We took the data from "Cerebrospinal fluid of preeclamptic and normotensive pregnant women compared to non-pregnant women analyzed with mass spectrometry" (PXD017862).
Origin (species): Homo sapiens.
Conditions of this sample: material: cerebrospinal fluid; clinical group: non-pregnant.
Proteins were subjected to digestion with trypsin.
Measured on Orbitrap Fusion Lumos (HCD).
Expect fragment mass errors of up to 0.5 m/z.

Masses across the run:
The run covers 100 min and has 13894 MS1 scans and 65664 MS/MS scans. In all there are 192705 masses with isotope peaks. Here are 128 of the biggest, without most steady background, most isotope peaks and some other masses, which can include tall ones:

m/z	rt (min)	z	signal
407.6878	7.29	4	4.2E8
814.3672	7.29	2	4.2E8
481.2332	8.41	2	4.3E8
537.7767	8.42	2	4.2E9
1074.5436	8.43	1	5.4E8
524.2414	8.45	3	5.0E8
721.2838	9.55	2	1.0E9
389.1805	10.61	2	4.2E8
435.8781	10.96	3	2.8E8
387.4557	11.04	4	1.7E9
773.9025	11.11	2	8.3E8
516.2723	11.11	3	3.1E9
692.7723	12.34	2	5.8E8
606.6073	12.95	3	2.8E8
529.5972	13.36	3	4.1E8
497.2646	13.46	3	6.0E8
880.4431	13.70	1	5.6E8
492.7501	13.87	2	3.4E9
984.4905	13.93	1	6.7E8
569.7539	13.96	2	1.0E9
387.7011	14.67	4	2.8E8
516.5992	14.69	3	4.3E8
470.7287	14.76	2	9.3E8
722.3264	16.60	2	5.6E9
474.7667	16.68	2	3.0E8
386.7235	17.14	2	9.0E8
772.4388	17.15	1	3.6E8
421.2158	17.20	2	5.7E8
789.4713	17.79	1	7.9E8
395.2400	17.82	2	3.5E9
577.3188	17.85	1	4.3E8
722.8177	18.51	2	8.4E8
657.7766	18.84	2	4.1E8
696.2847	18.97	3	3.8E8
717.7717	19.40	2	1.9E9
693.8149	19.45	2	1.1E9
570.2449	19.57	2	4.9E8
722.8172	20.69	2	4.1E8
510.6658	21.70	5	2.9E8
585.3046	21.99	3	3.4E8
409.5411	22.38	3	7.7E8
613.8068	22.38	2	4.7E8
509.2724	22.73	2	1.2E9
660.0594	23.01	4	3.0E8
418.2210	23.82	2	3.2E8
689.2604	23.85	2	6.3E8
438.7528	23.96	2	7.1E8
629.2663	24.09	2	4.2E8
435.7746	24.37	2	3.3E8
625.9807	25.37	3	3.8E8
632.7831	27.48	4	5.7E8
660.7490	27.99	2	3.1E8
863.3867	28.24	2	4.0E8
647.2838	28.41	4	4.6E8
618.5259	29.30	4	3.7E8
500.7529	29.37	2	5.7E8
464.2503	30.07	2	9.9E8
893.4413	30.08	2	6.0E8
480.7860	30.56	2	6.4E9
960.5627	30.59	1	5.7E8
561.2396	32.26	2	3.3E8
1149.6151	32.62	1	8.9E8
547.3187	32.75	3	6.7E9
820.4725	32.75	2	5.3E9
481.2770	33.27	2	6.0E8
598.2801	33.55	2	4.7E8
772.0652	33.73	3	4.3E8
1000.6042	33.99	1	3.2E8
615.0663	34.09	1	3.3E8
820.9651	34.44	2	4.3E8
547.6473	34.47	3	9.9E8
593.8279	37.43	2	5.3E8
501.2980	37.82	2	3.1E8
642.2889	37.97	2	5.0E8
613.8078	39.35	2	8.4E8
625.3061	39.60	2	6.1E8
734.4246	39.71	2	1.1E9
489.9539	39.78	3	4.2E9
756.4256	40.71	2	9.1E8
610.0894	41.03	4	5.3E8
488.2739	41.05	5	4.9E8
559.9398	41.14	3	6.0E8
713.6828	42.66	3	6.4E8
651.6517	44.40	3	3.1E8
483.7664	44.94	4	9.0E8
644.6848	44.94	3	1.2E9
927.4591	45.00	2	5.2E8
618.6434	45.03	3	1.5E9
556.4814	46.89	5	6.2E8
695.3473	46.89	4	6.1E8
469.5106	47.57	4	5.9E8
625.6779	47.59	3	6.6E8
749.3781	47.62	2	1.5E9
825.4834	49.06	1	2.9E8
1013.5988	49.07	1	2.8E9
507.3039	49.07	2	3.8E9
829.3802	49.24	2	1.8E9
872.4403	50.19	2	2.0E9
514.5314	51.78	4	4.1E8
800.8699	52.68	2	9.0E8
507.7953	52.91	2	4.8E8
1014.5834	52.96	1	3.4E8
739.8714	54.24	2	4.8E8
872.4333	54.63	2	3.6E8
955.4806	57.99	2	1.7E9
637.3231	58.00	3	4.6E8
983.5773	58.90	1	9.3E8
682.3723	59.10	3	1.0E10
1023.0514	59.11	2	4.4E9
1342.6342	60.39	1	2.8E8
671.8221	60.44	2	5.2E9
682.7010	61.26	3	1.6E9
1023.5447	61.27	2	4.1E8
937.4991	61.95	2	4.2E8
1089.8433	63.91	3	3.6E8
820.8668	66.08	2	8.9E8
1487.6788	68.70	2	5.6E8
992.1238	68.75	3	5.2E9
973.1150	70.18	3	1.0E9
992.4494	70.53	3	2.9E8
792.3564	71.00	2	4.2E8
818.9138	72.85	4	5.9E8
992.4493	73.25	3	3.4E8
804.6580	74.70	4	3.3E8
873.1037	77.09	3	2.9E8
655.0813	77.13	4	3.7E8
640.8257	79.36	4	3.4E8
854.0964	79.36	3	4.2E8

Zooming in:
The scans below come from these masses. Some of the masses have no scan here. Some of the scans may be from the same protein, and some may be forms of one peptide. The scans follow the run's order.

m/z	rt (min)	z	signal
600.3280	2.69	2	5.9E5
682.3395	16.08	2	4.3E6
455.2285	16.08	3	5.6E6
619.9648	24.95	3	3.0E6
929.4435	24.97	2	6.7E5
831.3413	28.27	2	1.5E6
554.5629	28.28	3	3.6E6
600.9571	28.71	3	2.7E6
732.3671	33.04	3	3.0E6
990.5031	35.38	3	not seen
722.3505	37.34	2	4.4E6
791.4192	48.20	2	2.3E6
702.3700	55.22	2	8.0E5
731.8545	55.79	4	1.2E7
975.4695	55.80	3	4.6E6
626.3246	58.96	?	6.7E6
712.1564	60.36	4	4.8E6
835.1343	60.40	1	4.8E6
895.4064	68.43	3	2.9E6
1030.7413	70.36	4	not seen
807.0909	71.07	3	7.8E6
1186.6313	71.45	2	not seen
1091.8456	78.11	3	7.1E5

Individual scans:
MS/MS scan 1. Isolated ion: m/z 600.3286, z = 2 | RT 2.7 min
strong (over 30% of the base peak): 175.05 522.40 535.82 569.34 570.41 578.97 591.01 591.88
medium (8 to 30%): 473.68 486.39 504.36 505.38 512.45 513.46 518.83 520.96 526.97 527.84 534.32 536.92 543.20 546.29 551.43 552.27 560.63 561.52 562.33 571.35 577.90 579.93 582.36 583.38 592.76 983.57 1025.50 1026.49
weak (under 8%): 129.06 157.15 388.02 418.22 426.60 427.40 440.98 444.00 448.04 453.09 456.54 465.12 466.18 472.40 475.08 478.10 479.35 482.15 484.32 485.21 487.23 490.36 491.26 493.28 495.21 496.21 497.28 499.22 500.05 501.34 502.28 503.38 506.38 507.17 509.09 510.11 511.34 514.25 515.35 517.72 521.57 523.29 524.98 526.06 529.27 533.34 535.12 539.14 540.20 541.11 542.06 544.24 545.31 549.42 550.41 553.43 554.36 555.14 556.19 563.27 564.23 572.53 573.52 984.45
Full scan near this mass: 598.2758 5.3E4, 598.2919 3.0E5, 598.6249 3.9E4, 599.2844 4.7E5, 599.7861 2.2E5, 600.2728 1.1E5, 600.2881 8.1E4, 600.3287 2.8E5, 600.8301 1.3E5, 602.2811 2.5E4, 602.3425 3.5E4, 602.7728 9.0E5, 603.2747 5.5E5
Peak identities:
175.05  y1 +R
522.40  y8(2+)
570.41  b4
1025.50  b8
129.06  a1
591.01  prec-H2O(2+)
571.35  b4 isotope
1026.49  b8 isotope
Putative IDs:
1) RLHYANNRR (80%)

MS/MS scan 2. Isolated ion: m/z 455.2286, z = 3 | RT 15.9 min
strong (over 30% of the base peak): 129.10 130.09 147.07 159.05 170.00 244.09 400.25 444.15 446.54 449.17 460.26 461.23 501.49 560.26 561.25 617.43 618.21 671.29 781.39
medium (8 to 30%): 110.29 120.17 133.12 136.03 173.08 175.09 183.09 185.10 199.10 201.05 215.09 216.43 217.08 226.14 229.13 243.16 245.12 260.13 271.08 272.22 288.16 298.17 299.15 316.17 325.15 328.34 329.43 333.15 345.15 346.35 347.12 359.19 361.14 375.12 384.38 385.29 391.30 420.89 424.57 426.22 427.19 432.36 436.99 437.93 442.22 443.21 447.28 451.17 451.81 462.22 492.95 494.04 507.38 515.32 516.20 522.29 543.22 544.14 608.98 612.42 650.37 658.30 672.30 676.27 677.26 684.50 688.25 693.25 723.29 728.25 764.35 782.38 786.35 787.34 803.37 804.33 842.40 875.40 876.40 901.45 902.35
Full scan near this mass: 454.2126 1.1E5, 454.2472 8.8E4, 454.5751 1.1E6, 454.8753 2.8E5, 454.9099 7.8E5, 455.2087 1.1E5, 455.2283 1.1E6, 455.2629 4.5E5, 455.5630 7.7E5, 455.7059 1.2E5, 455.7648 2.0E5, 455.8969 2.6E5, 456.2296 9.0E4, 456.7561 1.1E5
Peak identities:
147.07  y1 +K
244.09  y2 +P
347.12  y3 +C
461.23  y4 +N
560.26  y5 +V
688.25  y6 +Q
803.37  y7 +D
260.13  b2 +KM
361.14  b3 +T
460.26  b4 +V
676.27  b6 +TD
804.33  b7 +Q
129.10  y1-H2O
226.14  y2-H2O
442.22  b4-H2O
333.15  a3
543.22  b5-H2O or y5-NH3
786.35  b7-H2O or y7-NH3
449.17  prec-H2O(3+)
462.22  y4 isotope
Putative IDs:
1) KMTVTDQVNCPK (99%)

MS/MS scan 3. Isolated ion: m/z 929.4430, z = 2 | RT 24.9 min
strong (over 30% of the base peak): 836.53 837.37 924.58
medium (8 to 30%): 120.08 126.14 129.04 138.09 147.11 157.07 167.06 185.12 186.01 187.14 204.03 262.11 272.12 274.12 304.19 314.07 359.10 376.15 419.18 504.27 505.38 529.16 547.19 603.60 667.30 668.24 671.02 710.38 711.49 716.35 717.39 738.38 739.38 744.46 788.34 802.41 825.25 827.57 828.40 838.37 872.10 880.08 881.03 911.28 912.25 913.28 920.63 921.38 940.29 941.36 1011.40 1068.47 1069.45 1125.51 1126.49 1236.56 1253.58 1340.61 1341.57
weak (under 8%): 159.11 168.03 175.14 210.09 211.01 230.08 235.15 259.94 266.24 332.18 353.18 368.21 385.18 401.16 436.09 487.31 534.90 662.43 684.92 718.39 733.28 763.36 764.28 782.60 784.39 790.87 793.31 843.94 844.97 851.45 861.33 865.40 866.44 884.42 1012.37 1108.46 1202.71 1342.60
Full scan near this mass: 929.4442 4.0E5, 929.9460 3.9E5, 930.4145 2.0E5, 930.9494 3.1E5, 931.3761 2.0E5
Peak identities:
147.11  y1 +K
262.11  y2 +D
376.15  y3 +N
504.27  y4 +K
667.30  y5 +Y
738.38  y6 +A
851.45  y7 +L
1011.40  y8 +C(+57.02)
1125.51  y9 +N
1253.58  y10 +Q
1340.61  y11 +S
671.02  y11(2+)
744.46  y12(2+) +F
836.53  y14(2+) +PS
880.08  y15(2+) +S
187.14  b2 +VS
733.28  b7
129.04  y1-H2O
359.10  y3-NH3
487.31  y4-NH3
1108.46  y9-NH3
1236.56  y10-NH3
266.24  b3-H2O
353.18  b4-H2O
716.35  b7-NH3
159.11  a2
920.63  prec-H2O(2+)
120.08  imm F
505.38  y4 isotope
668.24  y5 isotope
739.38  y6 isotope
1341.57  y11 isotope
Putative IDs:
1) VSPSFSQNC(+57.02)LAYKNDK (99%)

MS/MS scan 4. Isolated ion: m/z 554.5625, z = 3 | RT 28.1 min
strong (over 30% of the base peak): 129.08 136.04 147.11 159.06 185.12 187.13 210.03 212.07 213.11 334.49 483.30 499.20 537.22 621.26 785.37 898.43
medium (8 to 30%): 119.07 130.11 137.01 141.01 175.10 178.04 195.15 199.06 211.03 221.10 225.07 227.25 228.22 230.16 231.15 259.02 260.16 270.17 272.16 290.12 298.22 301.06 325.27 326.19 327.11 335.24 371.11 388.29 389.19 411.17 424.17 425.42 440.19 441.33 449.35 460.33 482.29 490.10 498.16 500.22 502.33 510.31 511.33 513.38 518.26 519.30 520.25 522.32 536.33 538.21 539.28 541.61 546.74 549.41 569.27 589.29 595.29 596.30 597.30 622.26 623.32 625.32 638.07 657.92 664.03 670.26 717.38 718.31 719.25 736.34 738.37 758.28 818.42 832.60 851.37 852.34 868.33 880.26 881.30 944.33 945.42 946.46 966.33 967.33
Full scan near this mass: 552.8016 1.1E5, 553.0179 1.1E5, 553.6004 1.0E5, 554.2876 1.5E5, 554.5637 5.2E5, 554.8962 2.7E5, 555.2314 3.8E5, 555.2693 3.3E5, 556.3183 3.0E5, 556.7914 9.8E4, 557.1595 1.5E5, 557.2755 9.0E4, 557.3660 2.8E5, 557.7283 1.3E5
Peak identities:
147.11  y1 +K
260.16  y2 +I
389.19  y3 +E
518.26  y4 +E
621.26  y5 +C
736.34  y6 +D
851.37  y7 +D
966.33  y8 +D
738.37  y12(2+)
187.13  b2 +GE
411.17  b4 +SH
758.28  b13(2+)
129.08  y1-H2O
719.25  y6-NH3
159.06  imm W
622.26  y5 isotope
852.34  y7 isotope
967.33  y8 isotope
Putative IDs:
1) GESHWVDDDCEEIK (99%)

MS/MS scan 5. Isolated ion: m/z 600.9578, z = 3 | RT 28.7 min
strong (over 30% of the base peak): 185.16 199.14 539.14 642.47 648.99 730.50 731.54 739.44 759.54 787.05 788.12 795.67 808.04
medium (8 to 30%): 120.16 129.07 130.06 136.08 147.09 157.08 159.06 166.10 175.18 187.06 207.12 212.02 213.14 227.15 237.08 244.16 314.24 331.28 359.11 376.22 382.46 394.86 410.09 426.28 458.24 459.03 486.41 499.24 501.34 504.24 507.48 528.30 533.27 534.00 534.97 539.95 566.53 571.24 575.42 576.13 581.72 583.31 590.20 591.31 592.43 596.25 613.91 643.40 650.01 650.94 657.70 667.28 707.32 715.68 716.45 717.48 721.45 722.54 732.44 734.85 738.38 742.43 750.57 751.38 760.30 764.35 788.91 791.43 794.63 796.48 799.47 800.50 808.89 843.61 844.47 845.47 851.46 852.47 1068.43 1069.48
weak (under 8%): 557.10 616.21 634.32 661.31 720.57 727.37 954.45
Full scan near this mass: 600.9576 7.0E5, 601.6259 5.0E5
Relative to scan 3, the neutral mass is about 57.02 Da lighter. Recurring here: scan 3's b2, y1, y3, y4, y5 and y6. Shifted by that mass, divided by the ion's charge: that scan's y8 to 954.45, y9 to 1068.43, y11(2+) to 642.47, y14(2+) to 808.04.
Peak identities:
147.09  y1 +K
376.22  y3 +ND
504.24  y4 +K
667.28  y5 +Y
738.38  y6 +A
954.45  y8 +CL
1068.43  y9 +N
642.47  y11(2+) +SQ
759.54  y13(2+) +SF
808.04  y14(2+) +P
539.14  y14(3+)
187.06  b2 +VS
648.99  b12(2+)
129.07  y1-H2O
720.57  y6-H2O
159.06  a2
851.46  y7 or y15(2+)
120.16  imm F
136.08  imm Y
Putative IDs:
1) VSPSFSQNCLAYKNDK (99%)

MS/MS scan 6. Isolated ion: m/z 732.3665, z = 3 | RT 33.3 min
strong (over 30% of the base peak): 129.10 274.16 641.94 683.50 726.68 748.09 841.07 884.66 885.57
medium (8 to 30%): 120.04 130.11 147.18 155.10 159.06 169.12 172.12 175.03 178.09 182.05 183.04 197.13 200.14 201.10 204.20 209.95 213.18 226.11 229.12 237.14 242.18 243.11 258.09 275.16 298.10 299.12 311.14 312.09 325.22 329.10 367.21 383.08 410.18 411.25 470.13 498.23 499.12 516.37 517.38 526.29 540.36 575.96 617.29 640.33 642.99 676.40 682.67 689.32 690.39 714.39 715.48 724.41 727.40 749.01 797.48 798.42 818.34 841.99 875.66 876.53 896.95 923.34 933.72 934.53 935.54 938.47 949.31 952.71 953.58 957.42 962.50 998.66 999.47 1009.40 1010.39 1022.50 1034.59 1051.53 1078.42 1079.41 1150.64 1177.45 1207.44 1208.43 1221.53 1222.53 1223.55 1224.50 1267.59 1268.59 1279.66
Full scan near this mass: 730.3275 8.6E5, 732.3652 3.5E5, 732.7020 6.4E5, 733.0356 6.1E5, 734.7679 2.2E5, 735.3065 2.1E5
Peak identities:
175.03  y1 +R
274.16  y2 +V
641.94  y11(2+)
748.09  y13(2+) +PD
797.48  y14(2+) +V
841.07  y15(2+) +S
884.66  y16(2+) +S
998.66  y18(2+) +EV
200.14  b2 +QA
329.10  b3 +E
676.40  b13(2+)
724.41  y6-NH3
182.05  b2-H2O
183.04  b2-NH3
311.14  b3-H2O
312.09  b3-NH3
410.18  b4-H2O
498.23  b5-NH3
172.12  a2
726.68  prec-H2O(3+)
Putative IDs:
1) QAEVSSVPDHLTSCVRPDVR (98%)

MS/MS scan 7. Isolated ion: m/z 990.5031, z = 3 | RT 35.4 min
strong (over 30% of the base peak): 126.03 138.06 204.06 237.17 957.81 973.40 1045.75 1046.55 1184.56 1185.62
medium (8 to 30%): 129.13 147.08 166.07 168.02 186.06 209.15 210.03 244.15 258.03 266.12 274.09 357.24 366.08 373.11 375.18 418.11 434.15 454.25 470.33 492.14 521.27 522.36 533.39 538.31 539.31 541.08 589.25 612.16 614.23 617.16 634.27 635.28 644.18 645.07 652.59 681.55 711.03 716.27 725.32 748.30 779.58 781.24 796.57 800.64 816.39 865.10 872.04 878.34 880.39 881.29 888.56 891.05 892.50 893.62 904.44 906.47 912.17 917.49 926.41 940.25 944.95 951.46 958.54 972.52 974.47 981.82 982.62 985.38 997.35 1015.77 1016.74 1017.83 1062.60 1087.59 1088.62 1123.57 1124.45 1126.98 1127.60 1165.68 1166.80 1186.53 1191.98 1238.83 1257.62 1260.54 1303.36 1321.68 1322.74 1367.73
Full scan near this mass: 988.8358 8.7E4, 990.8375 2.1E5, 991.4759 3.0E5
Peak identities:
816.39  y7
917.49  y8 +T
1087.59  y10 +AV
1184.56  y11 +P
1321.68  y12 +H
891.05  y16(2+)
1045.75  y19(2+) +PVI
1123.57  y21(2+) +GV
1238.83  y23(2+) +DD
1303.36  y24(2+) +E
957.81  y26(3+) +HK
237.17  b2 +VH
781.24  b7
880.39  b8 +V
711.03  b13(2+)
893.62  b16(2+) +VEH
209.15  a2
1088.62  y10 isotope
1185.62  y11 isotope
1322.74  y12 isotope
Putative IDs:
1) VHKEDDGVPVICQVEHPAVTGNLQTQR (99%)

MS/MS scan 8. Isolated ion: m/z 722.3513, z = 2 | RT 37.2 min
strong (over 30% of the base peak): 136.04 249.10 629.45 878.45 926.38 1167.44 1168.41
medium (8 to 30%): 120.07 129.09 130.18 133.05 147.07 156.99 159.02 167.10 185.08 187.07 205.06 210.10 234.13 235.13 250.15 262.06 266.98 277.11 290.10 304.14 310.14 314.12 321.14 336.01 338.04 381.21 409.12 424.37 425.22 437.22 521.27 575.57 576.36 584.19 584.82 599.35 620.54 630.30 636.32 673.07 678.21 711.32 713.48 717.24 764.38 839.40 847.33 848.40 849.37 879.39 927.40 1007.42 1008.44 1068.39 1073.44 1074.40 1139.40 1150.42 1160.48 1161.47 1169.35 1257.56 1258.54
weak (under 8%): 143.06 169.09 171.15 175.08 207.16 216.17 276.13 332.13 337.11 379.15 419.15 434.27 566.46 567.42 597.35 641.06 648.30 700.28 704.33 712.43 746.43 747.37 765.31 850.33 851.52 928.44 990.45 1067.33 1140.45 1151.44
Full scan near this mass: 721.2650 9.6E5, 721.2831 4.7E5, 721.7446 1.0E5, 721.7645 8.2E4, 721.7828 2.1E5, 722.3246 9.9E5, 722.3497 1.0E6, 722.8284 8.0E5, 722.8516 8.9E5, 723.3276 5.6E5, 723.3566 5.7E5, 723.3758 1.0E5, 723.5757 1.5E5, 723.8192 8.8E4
Against scan 5, the neutral mass is about 357.16 Da lighter. The peaks in common include that scan's b2 and y1. Moved by the same mass, divided by the ion's charge: that scan's y5 to 310.14 (y2 here), y6 to 381.21 (y3 here), y8 to 597.35 (y5 here), y9 to 711.32 (y6 here), y14(2+) to 629.45 (y11(2+) here).
Peak identities:
147.07  y1 +K
310.14  y2 +Y
381.21  y3 +A
597.35  y5 +CL
711.32  y6 +N
839.40  y7 +Q
926.38  y8 +S
1073.44  y9 +F
1160.48  y10 +S
1257.56  y11 +P
629.45  y11(2+)
187.07  b2 +VS
847.33  b8
129.09  y1-H2O
169.09  b2-H2O
159.02  a2
713.48  prec-H2O(2+)
120.07  imm F
136.04  imm Y
927.40  y8 isotope
1074.40  y9 isotope
1161.47  y10 isotope
1258.54  y11 isotope
Putative IDs:
1) VSPSFSQNCLAYK (99%)

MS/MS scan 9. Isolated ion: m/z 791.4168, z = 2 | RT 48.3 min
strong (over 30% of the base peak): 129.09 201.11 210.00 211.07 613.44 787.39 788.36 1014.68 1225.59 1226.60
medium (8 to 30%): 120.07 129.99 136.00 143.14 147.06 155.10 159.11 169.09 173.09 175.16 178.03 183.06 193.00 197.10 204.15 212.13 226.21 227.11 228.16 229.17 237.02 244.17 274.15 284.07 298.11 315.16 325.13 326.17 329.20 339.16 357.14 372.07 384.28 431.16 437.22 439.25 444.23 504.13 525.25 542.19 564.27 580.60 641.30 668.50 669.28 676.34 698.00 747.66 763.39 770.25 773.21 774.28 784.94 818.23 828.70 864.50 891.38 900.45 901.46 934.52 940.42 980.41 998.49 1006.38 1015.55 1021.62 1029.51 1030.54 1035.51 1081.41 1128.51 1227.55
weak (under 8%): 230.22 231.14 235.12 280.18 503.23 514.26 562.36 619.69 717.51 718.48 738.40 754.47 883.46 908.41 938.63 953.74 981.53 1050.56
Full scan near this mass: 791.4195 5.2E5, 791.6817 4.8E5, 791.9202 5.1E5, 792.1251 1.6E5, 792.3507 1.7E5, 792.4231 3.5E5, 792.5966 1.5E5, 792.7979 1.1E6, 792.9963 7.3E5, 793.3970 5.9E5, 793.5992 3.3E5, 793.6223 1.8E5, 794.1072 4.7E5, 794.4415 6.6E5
Peak identities:
147.06  y1 +K
787.39  y7
900.45  y8 +L
1029.51  y9 +E
1128.51  y10 +V
1225.59  y11 +P
613.44  y11(2+)
229.17  b2 +EV
357.14  b3 +Q
1006.38  b9
129.09  y1-H2O
883.46  y8-NH3
339.16  b3-H2O
437.22  b4-NH3
201.11  a2
329.20  a3
525.25  a5
788.36  y7 isotope
901.46  y8 isotope
1030.54  y9 isotope
1226.60  y11 isotope
Putative IDs:
1) EVQPVELPNCNLVK (99%)

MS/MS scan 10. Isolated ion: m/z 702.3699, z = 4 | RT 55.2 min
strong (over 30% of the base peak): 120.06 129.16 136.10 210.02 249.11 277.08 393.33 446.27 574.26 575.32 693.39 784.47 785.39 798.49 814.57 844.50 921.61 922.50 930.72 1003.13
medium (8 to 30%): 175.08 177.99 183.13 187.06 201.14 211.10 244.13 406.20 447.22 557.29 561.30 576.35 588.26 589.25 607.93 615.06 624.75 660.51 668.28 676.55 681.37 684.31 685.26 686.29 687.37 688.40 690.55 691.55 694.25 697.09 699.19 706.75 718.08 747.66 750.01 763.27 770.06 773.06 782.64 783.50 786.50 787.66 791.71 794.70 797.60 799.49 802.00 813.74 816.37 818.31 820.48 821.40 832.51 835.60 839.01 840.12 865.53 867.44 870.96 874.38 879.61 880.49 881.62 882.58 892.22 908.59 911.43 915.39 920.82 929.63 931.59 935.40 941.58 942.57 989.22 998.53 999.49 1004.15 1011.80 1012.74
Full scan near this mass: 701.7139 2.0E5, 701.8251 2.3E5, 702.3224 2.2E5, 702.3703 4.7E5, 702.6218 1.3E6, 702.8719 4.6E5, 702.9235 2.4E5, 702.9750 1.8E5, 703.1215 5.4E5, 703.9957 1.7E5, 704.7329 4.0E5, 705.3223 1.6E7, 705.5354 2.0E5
Peak identities:
175.08  y1 +R
446.27  y4 +GLT
575.32  y5 +Q(+0.98)
785.39  y7 +PL
393.33  y7(2+)
277.08  b2 +YL
406.20  b3 +E
693.39  b11(2+)
750.01  b12(2+) +I
879.61  b14(2+) +QM
1011.80  b16(2+) +TY
249.11  a2
844.50  b21(3+) or y21(3+)
136.10  imm Y
447.22  y4 isotope
576.35  y5 isotope
786.50  y7 isotope
Putative IDs:
1) YLEVQYKPQVHIQMTYPLQ(+0.98)GLTR (55%)
2) YLEVQYKPQVHIQ(+0.98)MTYPLQGLTR (25%)
These differ only in where the modification sits.

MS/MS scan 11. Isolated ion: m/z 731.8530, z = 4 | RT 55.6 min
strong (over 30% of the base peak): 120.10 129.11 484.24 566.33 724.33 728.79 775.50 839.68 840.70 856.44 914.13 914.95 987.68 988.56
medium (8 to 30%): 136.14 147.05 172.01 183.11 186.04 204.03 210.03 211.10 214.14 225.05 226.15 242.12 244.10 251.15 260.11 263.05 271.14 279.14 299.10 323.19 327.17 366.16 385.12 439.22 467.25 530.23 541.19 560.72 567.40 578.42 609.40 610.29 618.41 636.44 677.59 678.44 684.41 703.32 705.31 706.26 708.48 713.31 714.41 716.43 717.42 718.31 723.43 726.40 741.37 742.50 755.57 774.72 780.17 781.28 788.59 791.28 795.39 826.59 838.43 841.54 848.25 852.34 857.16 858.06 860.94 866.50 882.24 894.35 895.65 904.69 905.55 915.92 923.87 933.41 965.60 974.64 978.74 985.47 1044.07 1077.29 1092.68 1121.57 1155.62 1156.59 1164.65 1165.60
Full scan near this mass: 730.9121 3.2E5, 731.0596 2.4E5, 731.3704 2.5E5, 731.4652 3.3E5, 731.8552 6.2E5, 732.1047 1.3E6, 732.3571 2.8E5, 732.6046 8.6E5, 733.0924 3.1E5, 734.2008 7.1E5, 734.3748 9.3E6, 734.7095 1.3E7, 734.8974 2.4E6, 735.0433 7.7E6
Peak identities:
147.05  y1 +K
260.11  y2 +I
985.47  y8
1155.62  y10 +GL
856.44  y14(2+)
987.68  y16(2+) +FD
1044.07  y17(2+) +I
1092.68  y18(2+) +P
728.79  y18(3+)
1164.65  y20(2+) +SG
172.01  b2 +NG
271.14  b3 +V
385.12  b4 +N
484.24  b5 +V
684.41  b7 +IS
741.37  b8 +G
838.43  b9 +P
129.11  y1-H2O
724.33  b8-NH3
914.13  y15(2+) or b17(2+)
120.10  imm F
136.14  imm Y
742.50  b8 isotope
1156.59  y10 isotope
Putative IDs:
1) NGVNVISGPIFDYDYDGLHDTEDKIK (99%)

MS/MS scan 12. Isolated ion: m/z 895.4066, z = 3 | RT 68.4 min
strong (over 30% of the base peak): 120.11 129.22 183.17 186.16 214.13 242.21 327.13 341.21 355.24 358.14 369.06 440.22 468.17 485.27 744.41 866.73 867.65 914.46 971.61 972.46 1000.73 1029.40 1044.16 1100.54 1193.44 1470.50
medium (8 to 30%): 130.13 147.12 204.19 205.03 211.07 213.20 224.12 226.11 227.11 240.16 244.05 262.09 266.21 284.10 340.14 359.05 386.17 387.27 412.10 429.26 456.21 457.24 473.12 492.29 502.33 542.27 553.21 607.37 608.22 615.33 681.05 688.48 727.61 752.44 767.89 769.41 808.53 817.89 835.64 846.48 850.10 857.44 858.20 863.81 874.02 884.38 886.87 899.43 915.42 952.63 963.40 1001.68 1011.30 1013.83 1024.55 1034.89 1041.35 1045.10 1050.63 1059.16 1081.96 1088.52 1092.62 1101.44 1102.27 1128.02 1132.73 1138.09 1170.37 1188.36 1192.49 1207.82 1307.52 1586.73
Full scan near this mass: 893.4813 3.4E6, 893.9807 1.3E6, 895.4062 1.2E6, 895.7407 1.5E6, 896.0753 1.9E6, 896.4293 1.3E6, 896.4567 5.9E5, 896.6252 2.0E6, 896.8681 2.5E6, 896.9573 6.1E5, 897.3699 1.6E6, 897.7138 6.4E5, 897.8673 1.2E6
Peak identities:
147.12  y1 +K
262.09  y2 +D
492.29  y4 +TE
607.37  y5 +D
744.41  y6 +H
857.44  y7 +L
429.26  y7(2+)
914.46  y8 +G
1029.40  y9 +D
1192.49  y10 +Y
1307.52  y11 +D
1470.50  y12 +Y
866.73  y14(2+) +FD
1000.73  y17(2+) +GPI
1044.16  y18(2+) +S
1100.54  y19(2+) +I
386.17  b4
485.27  b5 +V
952.63  b10
129.22  y1-H2O
244.05  a3 or y2-H2O
120.11  imm F
915.42  y8 isotope
Putative IDs:
1) N(+0.98)GVNVISGPIFDYDYDGLHDTEDK (85%)
2) NGVN(+0.98)VISGPIFDYDYDGLHDTEDK (10%)
These differ only in where the modification sits.

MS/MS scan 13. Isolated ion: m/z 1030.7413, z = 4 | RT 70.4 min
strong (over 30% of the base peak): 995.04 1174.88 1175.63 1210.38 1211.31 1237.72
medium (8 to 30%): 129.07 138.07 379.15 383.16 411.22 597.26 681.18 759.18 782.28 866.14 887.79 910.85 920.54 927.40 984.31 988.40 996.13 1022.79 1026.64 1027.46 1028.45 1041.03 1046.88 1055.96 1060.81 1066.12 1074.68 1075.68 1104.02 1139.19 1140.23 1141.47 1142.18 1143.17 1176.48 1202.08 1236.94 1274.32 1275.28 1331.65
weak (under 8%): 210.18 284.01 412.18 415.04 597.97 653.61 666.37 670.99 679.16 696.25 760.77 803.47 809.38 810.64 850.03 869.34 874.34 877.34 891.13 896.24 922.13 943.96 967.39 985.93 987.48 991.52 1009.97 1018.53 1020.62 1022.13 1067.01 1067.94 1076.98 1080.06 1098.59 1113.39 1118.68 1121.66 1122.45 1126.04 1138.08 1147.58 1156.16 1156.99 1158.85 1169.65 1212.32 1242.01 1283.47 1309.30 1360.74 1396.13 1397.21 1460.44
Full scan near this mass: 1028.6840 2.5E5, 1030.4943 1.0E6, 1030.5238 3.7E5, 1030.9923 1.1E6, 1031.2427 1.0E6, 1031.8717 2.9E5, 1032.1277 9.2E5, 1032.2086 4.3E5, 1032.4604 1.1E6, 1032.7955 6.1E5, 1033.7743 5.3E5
Peak identities:
379.15  y3 +GFR
1360.74  y12
681.18  y12(2+)
759.18  y13(2+) +R
910.85  y16(2+) +GFV
995.04  y18(2+) +PA
1074.68  y19(2+) +C(+57.02)
1139.19  y20(2+) +E
1174.88  y21(2+) +A
1210.38  y22(2+) +A
1274.32  y23(2+) +K
887.79  y24(3+) +I
1236.94  y32(3+)
411.22  b4
597.26  b5 +W
696.25  b6 +V
920.54  b24(3+)
1060.81  b28(3+)
809.38  y7-H2O
383.16  a4
Putative IDs:
1) GESHWVDDDC(+57.02)EEIKAAEC(+57.02)PAGFVRPPLIIFSVDGFR picked at isotope +1 (90%)

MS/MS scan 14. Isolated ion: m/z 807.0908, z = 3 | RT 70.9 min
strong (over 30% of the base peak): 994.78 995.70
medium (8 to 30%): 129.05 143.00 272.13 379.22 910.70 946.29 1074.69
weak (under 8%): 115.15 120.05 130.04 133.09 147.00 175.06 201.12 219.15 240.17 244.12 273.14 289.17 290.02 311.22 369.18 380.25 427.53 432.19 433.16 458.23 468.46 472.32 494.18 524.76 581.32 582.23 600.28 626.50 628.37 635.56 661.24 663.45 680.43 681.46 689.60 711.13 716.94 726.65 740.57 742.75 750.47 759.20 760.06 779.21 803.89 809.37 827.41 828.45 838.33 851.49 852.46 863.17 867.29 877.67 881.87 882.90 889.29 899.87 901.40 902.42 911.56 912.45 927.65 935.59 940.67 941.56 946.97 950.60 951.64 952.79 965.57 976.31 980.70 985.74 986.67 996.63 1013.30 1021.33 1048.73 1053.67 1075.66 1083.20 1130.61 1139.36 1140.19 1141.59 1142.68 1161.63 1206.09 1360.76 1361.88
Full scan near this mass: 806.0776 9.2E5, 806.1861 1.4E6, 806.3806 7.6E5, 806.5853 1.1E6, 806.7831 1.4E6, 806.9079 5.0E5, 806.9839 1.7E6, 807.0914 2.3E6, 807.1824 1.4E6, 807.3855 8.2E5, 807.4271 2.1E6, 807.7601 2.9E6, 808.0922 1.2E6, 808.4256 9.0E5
Peak identities:
379.22  y3 +GFR
680.43  y6 +SVD
827.41  y7 +F
1360.76  y12
910.70  y16(2+)
946.29  y17(2+) +A
994.78  y18(2+) +P
1074.69  y19(2+) +C(+57.02)
143.00  b2 +AA
272.13  b3 +E
432.19  b4 +C(+57.02)
809.37  y7-H2O
115.15  a2
244.12  a3
120.05  imm F
380.25  y3 isotope
828.45  y7 isotope
1361.88  y12 isotope
Putative IDs:
1) AAEC(+57.02)PAGFVRPPLIIFSVDGFR (99%)

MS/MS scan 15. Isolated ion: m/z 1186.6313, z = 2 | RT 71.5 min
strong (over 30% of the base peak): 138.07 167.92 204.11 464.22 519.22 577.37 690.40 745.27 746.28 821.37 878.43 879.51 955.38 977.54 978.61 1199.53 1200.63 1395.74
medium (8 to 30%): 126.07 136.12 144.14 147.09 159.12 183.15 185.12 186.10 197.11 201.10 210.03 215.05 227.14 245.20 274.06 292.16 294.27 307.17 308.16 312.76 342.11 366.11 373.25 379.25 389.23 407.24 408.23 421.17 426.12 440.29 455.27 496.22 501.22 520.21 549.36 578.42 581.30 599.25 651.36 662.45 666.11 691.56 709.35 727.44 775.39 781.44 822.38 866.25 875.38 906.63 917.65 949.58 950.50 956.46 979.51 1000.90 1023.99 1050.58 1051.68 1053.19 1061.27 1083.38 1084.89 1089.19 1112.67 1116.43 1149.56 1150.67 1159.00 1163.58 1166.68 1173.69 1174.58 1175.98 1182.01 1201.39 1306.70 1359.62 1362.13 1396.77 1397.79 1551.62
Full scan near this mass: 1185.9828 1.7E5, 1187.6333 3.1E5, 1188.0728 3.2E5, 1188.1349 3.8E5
Peak identities:
147.09  y1 +K
307.17  y3 +GC
519.22  y5 +PD
745.27  y7 +PE
955.38  y9 +PI
1199.53  y11 +PF
1395.74  y13 +PV
1551.62  y15 +GV
407.24  b4
464.22  b5 +G
577.37  b6 +I
690.40  b7 +L
821.37  b8 +M
878.43  b9 +G
977.54  b10 +V
1173.69  b12 +PV
501.22  y5-H2O
389.23  b4-H2O
379.25  a4
549.36  a6
662.45  a7
949.58  a10
408.23  b4 isotope
520.21  y5 isotope
578.42  b6 isotope
691.56  b7 isotope
746.28  y7 isotope
822.38  b8 isotope
956.46  y9 isotope
978.61  b10 isotope
1200.63  y11 isotope
1396.77  y13 isotope
Putative IDs:
1) AVVHGILMGVPVPFPIPEPDGCK (99%)

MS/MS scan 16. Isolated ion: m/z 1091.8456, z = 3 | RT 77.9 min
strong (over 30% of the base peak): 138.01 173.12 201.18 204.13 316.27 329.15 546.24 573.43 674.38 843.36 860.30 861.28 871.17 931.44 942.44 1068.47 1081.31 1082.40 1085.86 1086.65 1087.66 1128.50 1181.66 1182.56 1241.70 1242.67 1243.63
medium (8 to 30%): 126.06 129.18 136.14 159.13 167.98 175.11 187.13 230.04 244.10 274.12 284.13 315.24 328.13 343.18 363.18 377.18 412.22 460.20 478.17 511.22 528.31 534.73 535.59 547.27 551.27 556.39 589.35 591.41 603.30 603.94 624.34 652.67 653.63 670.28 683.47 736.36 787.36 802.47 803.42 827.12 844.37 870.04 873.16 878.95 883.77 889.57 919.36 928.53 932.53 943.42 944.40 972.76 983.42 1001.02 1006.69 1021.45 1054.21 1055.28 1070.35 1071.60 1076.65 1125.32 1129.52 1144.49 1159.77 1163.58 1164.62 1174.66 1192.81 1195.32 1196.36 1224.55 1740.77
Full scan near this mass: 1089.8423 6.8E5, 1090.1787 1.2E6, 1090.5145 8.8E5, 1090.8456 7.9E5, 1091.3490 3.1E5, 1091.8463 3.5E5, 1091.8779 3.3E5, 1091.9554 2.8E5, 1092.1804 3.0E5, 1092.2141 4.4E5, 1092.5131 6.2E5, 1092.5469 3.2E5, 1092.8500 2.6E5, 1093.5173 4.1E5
Peak identities:
546.24  y5
683.47  y6 +H
843.36  y8 +GC
942.44  y9 +V
1128.50  y10 +W
1241.70  y11 +L
1740.77  y16
871.17  y16(2+)
928.53  y17(2+) +D
1021.45  y19(2+) +SV
1192.81  y22(2+) +DNI
201.18  b2 +SL
316.27  b3 +D
931.44  b17(2+)
528.31  y5-H2O
1224.55  y11-NH3
173.12  a2
1085.86  prec-H2O(3+)
159.13  imm W
547.27  y5 isotope
844.37  y8 isotope
943.42  y9 isotope
1129.52  y10 isotope
Putative IDs:
1) SLDFNTLVDNISVDPETGDLWVGCHPNGMK (90%)

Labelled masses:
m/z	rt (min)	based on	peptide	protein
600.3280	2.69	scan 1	RLHYANNRR (uncertain)	ENPP2, if the peptide is right
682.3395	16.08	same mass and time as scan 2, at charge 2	KMTVTDQVNCPK	APOD
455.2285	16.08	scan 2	KMTVTDQVNCPK	APOD
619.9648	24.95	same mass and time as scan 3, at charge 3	VSPSFSQNC(+57.02)LAYKNDK	ENPP2
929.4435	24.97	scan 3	VSPSFSQNC(+57.02)LAYKNDK	ENPP2
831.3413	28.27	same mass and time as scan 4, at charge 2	GESHWVDDDCEEIK	ENPP2
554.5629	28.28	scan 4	GESHWVDDDCEEIK	ENPP2
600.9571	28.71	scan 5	VSPSFSQNCLAYKNDK	ENPP2
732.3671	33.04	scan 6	QAEVSSVPDHLTSCVRPDVR	ENPP2
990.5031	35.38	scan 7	VHKEDDGVPVICQVEHPAVTGNLQTQR	CADM1
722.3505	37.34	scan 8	VSPSFSQNCLAYK	ENPP2
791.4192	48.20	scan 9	EVQPVELPNCNLVK	PON1
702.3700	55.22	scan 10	YLEVQYKPQVHIQMTYPLQ(+0.98)GLTR (site uncertain)	CADM1
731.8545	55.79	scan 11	NGVNVISGPIFDYDYDGLHDTEDKIK	ENPP2
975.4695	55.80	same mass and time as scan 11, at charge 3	NGVNVISGPIFDYDYDGLHDTEDKIK	ENPP2
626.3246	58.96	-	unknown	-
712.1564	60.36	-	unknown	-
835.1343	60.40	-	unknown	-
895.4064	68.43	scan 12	N(+0.98)GVNVISGPIFDYDYDGLHDTEDK (site uncertain)	ENPP2
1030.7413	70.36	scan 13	GESHWVDDDC(+57.02)EEIKAAEC(+57.02)PAGFVRPPLIIFSVDGFR picked at isotope +1	ENPP2
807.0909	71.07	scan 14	AAEC(+57.02)PAGFVRPPLIIFSVDGFR	ENPP2
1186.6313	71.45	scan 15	AVVHGILMGVPVPFPIPEPDGCK	NPC2
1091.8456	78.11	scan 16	SLDFNTLVDNISVDPETGDLWVGCHPNGMK	PON1

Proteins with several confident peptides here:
- Scans 3, 4, 5, 6, 8, 11, 12, 13 and 14: 8 peptides of Autotaxin (ENPP2, Q13822). These scans cover residues 140-175, 639-674 and 729-754 of its 863 residues. Scan 1 may belong here too.
- Scans 7 and 10: 2 peptides of Cell adhesion molecule 1 (CADM1, Q9BY67). These scans cover residues 209-258 of its 442 residues.
- Scans 9 and 16: 2 peptides of Serum paraoxonase/arylesterase 1 (PON1, P27169). These scans cover residues 33-46 and 261-290 of its 355 residues.